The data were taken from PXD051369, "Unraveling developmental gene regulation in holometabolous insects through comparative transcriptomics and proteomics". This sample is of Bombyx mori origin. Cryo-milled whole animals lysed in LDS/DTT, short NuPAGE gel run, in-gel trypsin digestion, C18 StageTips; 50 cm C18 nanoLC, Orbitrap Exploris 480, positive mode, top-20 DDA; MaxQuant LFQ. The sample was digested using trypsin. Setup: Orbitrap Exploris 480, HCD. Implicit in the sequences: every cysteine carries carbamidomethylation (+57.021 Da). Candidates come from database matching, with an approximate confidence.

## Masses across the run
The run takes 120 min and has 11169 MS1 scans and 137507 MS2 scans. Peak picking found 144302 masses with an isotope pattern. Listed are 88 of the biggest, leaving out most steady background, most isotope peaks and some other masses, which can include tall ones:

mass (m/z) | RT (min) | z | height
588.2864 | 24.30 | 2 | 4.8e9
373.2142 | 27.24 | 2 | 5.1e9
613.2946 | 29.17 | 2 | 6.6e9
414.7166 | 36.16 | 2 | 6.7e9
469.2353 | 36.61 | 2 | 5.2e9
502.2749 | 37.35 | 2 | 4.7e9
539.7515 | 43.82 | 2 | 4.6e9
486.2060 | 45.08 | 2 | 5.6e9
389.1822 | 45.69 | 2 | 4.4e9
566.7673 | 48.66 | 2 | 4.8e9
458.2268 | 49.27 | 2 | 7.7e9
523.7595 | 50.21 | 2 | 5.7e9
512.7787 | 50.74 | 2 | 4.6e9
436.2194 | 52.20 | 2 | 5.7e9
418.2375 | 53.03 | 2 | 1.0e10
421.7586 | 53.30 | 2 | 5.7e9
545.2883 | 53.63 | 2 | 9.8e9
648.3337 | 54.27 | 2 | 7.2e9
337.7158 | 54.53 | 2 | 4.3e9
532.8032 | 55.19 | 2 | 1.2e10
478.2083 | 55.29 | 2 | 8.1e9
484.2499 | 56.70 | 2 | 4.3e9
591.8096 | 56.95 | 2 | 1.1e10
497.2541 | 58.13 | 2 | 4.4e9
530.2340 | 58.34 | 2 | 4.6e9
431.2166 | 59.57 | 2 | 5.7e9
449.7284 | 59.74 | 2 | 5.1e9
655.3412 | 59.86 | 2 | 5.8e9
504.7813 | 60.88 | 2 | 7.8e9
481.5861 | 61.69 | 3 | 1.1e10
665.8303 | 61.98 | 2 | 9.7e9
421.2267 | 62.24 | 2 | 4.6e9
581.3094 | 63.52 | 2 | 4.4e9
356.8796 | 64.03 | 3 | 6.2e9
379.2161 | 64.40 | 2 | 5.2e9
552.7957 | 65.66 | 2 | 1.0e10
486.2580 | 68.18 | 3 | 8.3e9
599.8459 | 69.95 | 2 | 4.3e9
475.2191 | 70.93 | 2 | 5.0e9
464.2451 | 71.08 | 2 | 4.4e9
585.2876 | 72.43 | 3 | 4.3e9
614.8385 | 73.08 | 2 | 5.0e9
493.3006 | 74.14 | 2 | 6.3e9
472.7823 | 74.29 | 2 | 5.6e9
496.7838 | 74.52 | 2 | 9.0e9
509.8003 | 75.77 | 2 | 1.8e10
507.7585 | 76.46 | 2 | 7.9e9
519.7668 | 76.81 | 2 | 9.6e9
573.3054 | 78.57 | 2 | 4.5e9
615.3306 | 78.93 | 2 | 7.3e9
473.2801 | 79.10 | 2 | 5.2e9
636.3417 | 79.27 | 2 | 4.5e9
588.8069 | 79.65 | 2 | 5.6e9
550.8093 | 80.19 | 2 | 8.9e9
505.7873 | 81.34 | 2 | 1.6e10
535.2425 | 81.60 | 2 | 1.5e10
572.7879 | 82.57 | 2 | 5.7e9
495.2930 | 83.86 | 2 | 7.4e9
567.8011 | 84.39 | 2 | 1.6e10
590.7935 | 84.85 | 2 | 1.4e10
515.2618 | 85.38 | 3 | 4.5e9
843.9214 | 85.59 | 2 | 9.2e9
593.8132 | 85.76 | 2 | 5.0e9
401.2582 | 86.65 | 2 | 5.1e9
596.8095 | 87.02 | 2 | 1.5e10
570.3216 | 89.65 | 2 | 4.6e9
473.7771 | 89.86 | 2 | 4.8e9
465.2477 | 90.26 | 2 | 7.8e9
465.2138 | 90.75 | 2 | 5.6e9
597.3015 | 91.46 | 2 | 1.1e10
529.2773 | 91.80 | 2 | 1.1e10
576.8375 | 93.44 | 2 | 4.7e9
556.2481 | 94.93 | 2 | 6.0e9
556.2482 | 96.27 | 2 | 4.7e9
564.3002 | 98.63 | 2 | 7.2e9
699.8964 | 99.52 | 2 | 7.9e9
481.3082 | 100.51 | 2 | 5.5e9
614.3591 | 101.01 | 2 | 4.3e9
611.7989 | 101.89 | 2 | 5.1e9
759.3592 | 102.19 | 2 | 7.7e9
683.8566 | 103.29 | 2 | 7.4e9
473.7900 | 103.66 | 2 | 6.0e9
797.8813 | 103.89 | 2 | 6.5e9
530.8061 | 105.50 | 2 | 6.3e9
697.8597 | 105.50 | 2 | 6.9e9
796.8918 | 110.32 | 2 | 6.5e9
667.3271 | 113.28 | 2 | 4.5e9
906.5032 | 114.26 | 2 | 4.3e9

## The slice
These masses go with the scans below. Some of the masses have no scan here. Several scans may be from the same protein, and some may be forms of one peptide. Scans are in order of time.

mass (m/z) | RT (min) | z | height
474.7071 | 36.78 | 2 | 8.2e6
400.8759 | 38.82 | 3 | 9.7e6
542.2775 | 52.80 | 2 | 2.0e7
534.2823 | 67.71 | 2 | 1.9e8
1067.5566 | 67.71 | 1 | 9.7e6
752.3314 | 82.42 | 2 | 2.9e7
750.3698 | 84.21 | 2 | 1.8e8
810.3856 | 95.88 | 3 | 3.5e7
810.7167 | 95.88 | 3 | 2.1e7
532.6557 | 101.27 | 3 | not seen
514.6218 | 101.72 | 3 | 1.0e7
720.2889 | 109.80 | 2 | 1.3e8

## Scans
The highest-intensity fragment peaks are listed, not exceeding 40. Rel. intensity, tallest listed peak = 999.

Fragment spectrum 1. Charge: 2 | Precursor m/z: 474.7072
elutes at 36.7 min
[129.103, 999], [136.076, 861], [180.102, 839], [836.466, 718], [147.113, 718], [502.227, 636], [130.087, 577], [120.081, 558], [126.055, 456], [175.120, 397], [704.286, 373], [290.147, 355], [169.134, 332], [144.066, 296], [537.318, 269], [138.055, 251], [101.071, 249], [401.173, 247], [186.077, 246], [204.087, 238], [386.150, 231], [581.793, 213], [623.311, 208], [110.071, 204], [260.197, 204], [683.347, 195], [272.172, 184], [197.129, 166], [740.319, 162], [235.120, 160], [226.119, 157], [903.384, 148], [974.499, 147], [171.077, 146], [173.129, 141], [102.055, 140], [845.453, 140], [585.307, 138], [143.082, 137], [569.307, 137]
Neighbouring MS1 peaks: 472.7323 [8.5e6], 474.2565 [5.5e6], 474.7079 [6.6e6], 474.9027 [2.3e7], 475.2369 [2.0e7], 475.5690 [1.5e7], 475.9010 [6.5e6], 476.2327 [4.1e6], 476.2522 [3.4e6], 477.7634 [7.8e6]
Peak assignments:
- 502.227: y4
- 120.081: F immonium
- 175.120: y1
- 704.286: y6
- 290.147: y2
- 401.173: y7(2+)
Ranked matches:
1. FPSDPDDR (99%)
From: Staphylococcal nuclease domain-containing protein 1 (Tudor-SN, D9N4J4)

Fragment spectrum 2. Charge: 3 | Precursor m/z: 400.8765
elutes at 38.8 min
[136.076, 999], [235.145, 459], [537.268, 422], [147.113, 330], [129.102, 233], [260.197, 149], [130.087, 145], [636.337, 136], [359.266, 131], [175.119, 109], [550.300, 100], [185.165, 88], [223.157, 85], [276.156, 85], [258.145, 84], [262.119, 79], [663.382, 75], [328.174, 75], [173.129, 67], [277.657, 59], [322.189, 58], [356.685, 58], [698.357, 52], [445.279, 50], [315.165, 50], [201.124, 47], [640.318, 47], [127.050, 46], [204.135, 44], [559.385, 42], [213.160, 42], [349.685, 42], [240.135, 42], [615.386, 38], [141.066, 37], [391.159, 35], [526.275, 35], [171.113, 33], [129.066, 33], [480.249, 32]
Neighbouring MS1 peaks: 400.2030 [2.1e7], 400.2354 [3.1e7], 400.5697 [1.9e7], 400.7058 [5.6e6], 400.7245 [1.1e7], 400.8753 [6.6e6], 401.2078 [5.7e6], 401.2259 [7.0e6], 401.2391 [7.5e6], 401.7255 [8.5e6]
Peak assignments:
- 537.268: y4-NH3
- 175.119: y1
- 277.657: y4(2+)
- 698.357: y6
- 349.685: y6(2+)
Ranked matches:
1. QQFVGSHELR (60%)
2. GQRGRGGQQEK (15%)
The evidence is split between these peptides.
From: Phosducin domain-containing protein (A0A8R1WJ34), if the peptide is right
Another precursor seems to contribute: GNRPTNSIVLK (3+), giving y1 147.113, y2 260.197, b3 328.174, y3 359.266, b5 526.275, y5 559.385, b6 640.318

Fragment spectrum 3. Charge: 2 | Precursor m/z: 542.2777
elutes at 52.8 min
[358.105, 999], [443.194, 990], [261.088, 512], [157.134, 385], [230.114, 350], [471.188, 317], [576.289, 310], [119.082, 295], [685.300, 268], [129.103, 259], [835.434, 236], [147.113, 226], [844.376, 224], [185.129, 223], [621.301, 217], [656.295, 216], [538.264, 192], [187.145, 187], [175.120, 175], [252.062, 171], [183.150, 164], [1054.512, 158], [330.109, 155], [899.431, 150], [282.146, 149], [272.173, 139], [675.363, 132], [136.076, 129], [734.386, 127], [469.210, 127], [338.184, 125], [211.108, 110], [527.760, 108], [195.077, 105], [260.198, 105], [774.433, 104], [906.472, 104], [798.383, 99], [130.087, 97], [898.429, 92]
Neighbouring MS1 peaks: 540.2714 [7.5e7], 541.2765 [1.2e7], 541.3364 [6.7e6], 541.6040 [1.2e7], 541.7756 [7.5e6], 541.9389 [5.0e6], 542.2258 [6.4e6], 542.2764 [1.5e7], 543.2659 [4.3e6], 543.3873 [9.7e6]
Peak assignments:
- 157.134: a2
- 685.300: y5
- 835.434: y7-CH4SO
- 185.129: b2
- 621.301: y5-CH4SO
- 538.264: y4
- 175.120: y1
- 899.431: y7
- 136.076: Y immonium
- 734.386: y6-CH4SO
- 338.184: y2
- 906.472: y8-CH4SO
- 798.383: y6
Ranked matches:
1. LATLM(ox)AEYR (99%)
From: Staphylococcal nuclease domain-containing protein 1 (Tudor-SN, D9N4J4)

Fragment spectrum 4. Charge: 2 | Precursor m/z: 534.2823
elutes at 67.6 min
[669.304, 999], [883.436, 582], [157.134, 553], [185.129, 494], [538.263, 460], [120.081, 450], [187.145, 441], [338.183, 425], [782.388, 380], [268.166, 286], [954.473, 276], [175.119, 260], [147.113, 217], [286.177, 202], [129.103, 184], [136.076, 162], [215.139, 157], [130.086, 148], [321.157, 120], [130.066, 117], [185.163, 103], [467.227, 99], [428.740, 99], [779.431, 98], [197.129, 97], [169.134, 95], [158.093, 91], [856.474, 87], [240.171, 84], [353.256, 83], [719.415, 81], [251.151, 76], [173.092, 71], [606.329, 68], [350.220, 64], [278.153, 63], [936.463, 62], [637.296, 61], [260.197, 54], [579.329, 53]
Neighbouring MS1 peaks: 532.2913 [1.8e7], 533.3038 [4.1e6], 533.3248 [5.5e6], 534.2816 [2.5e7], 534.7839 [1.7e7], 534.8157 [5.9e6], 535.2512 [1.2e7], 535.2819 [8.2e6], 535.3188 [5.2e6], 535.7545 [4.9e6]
Compared with scan 3, the neutral mass is about 15.99 Da lighter. Shared peaks include that scan's b2, y1, y2 and y4. Shifted by that mass: that scan's y5 to 669.304, y6 to 782.388, y7 to 883.436.
Peak assignments:
- 669.304: y5
- 883.436: y7
- 157.134: a2
- 185.129: b2
- 538.263: y4
- 187.145: internal TL-CO
- 338.183: y2
- 782.388: y6
- 268.166: b3-H2O
- 954.473: y8
- 175.119: y1
- 286.177: b3
- 136.076: Y immonium
- 215.139: internal TL
- 321.157: y2-NH3
- 467.227: y3
- 197.129: internal TL-H2O
- 158.093: y1-NH3
- 173.092: internal AT
- 936.463: y8-H2O
Ranked matches:
1. LATLMAEYR (99%)
From: Staphylococcal nuclease domain-containing protein 1 (Tudor-SN, D9N4J4)

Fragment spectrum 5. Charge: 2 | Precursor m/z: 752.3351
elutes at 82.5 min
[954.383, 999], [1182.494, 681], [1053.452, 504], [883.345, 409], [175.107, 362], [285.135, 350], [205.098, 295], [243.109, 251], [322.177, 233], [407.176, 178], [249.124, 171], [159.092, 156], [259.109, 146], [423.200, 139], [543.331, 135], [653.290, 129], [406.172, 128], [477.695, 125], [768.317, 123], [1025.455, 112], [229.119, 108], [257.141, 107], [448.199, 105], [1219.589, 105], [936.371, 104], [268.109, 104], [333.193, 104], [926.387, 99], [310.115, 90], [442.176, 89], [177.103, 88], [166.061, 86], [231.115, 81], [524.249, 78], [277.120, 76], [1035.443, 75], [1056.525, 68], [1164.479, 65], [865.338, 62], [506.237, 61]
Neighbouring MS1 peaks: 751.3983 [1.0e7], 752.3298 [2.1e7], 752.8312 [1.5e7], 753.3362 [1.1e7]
Peak assignments:
- 954.383: b9
- 1182.494: b11
- 1053.452: b10
- 883.345: b8
- 175.107: y2
- 205.098: internal FG
- 322.177: y3
- 249.124: internal EF-CO
- 259.109: internal EF-H2O
- 423.200: b4
- 653.290: b6
- 477.695: b9(2+)
- 768.317: b7
- 1025.455: a10
- 229.119: internal DI
- 936.371: b9-H2O
- 926.387: a9
- 310.115: b3
- 442.176: b8(2+)
- 177.103: internal FG-CO
- 524.249: b5
- 277.120: internal EF
- 1035.443: b10-H2O
- 1164.479: b11-H2O
- 865.338: b8-H2O
- 506.237: b5-H2O
Ranked matches:
1. HGDITEDDAVEFGV (99%)
From: Staphylococcal nuclease domain-containing protein 1 (Tudor-SN, D9N4J4)

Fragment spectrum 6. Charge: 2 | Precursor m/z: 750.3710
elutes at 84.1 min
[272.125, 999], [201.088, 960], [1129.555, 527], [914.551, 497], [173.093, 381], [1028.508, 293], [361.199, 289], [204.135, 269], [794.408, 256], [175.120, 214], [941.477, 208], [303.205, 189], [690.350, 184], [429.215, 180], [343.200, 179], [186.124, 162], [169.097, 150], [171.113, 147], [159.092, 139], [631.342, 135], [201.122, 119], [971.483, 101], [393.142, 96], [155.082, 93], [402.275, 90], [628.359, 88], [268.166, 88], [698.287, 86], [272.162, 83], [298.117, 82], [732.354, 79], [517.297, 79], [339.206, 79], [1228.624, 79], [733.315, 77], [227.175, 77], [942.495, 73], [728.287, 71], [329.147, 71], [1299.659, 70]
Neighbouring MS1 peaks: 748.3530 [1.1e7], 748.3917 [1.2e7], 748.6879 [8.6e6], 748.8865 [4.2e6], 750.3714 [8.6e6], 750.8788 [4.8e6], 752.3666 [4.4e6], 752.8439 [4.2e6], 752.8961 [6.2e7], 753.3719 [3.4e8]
Peak assignments:
- 272.125: b3
- 201.088: b2
- 1129.555: y10
- 173.093: a2
- 1028.508: y9
- 204.135: y2
- 794.408: y7
- 941.477: y8
- 303.205: y3
- 186.124: y2-H2O
- 171.113: internal AV
- 631.342: y6
- 201.122: internal VT
- 393.142: internal YND
- 402.275: y4
- 272.162: internal AVT
- 517.297: y5
- 1228.624: y11
- 329.147: internal NDV
- 1299.659: y12
Ranked matches:
1. AEAVTSFYNDVVGK (99%)
From: Staphylococcal nuclease domain-containing protein 1 (Tudor-SN, D9N4J4)

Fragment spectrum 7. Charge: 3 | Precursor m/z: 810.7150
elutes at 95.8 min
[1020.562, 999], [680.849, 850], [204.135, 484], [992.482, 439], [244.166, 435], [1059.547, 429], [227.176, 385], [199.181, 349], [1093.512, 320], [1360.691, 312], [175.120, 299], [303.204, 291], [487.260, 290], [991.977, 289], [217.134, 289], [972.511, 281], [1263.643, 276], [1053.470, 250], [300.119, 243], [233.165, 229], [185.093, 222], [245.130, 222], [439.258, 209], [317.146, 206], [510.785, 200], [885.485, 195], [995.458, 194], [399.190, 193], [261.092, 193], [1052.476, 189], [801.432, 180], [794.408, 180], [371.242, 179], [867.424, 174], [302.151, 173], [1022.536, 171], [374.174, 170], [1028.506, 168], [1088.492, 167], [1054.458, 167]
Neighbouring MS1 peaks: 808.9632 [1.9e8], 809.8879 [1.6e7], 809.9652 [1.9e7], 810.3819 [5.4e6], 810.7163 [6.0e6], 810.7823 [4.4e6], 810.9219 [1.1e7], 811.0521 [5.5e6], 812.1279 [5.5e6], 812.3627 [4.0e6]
Peak assignments:
- 204.135: y2
- 992.482: y18(2+) iso1
- 303.204: y3
- 991.977: y18(2+)
- 217.134: a2
- 245.130: b2
- 794.408: y7
- 1028.506: y9
Ranked matches:
1. FPSDPDDRAEAVTSFYNDVVGK via the M+1 peak (90%)
From: Staphylococcal nuclease domain-containing protein 1 (Tudor-SN, D9N4J4)

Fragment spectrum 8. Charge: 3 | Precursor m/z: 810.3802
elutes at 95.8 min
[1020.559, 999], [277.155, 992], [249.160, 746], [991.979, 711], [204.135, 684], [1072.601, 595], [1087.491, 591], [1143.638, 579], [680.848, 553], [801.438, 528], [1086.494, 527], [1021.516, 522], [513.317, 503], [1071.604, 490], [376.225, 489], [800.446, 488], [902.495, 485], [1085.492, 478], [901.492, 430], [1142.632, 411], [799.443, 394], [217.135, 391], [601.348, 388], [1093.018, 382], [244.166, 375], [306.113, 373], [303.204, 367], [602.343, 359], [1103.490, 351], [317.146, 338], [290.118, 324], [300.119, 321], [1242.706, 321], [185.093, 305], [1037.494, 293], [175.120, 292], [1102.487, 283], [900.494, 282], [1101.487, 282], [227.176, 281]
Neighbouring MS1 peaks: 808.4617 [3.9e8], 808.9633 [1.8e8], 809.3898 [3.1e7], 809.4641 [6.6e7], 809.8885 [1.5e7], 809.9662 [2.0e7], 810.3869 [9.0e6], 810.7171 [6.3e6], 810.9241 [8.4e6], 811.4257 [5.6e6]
Peak assignments:
- 991.979: y18(2+)
- 204.135: y2
- 217.135: a2
- 1093.018: y20(2+)
- 303.204: y3
Ranked matches:
1. FPSDPDDRAEAVTSFYNDVVGK (60%)
From: Staphylococcal nuclease domain-containing protein 1 (Tudor-SN, D9N4J4), if the peptide is right

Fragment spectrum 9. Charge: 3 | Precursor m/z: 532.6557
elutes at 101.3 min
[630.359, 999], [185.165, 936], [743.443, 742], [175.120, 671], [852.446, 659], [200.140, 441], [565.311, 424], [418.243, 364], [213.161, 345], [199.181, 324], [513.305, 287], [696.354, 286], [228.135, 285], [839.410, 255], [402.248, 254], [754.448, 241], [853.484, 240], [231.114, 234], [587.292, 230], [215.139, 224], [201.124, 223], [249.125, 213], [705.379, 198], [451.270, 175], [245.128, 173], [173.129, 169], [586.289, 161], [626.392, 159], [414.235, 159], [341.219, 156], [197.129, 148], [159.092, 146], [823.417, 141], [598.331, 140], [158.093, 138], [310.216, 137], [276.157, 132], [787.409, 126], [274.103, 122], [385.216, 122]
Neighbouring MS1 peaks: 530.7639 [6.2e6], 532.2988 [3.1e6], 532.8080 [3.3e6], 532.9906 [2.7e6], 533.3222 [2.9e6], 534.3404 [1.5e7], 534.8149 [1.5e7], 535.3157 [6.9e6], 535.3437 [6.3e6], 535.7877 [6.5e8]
Peak assignments:
- 630.359: y5
- 743.443: y6
- 175.120: y1
- 200.140: a2
- 228.135: b2
- 402.248: y3
- 754.448: b7
- 414.235: internal IKDG
- 341.219: b3
- 158.093: y1-NH3
Ranked matches:
1. NLIKDGLVLVEQVR (99%)
From: Staphylococcal nuclease domain-containing protein 1 (Tudor-SN, D9N4J4)

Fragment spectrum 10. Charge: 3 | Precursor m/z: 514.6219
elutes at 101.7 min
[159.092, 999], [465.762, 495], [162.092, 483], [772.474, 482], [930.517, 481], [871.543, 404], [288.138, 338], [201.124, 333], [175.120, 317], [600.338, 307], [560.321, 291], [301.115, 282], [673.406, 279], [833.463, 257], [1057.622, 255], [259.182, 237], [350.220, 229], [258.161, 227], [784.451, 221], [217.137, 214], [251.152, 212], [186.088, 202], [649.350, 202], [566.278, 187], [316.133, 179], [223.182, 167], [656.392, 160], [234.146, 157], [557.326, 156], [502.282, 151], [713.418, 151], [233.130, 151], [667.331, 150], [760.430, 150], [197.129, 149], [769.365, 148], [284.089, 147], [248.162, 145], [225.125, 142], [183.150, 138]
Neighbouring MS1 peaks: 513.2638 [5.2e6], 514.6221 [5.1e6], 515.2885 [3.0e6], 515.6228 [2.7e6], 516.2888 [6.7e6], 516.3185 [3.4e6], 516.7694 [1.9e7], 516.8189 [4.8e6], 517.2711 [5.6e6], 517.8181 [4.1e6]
Peak assignments:
- 159.092: W immonium
- 772.474: y6
- 871.543: y7
- 560.321: y4
- 301.115: internal GQD
- 673.406: y5
- 1057.622: y8
- 350.220: internal VIH
Ranked matches:
1. AGQDIWVVIHLYK (90%)
From: Phosducin domain-containing protein (A0A8R1WJ34)

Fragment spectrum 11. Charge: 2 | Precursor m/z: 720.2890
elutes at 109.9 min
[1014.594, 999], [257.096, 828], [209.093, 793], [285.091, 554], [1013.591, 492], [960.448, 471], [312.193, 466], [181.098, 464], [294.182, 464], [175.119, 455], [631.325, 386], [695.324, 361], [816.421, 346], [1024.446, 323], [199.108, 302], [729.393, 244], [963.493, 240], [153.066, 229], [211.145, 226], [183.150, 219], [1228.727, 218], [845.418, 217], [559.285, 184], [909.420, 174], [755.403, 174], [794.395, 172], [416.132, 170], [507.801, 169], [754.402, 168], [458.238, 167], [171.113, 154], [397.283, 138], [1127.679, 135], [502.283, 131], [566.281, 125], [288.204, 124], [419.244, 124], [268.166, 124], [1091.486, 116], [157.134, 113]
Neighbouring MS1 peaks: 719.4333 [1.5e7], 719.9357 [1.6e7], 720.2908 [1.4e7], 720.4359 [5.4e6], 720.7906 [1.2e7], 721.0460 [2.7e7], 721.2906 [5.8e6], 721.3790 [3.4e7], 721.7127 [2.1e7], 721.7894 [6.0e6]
Peak assignments: no ion series assigned
Ranked matches: no confident match
A peptide near this m/z would explain some peaks: LLNSAIESGEALFSGITPEGR (3+), giving y1 175.119, y4 458.238, y5 559.285, y7 729.393, y8 816.421, y9 963.493

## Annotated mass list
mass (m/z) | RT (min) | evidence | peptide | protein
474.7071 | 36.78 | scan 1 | FPSDPDDR | Tudor-SN
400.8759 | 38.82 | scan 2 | QQFVGSHELR (uncertain) | Phosducin domain-containing protein (A0A8R1WJ34), if the peptide is right
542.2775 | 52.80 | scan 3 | LATLM(ox)AEYR | Tudor-SN
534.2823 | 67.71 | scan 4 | LATLMAEYR | Tudor-SN
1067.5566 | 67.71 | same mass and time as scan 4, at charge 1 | LATLMAEYR | Tudor-SN
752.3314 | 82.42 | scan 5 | HGDITEDDAVEFGV | Tudor-SN
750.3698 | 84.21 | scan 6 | AEAVTSFYNDVVGK | Tudor-SN
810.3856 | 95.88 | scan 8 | FPSDPDDRAEAVTSFYNDVVGK (uncertain) | Tudor-SN, if the peptide is right
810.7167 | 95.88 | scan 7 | FPSDPDDRAEAVTSFYNDVVGK via the M+1 peak | Tudor-SN
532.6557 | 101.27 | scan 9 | NLIKDGLVLVEQVR | Tudor-SN
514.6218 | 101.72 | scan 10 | AGQDIWVVIHLYK | Phosducin domain-containing protein (A0A8R1WJ34)
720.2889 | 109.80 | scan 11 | unlabelled | -

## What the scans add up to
- Scans 1, 3, 4, 5, 6, 7 and 9: 6 peptides of Staphylococcal nuclease domain-containing protein 1 (Tudor-SN, D9N4J4). These scans cover residues 782-803, 832-845, 849-857 and 873-886 of its 888 residues. Scan 8 may belong here too.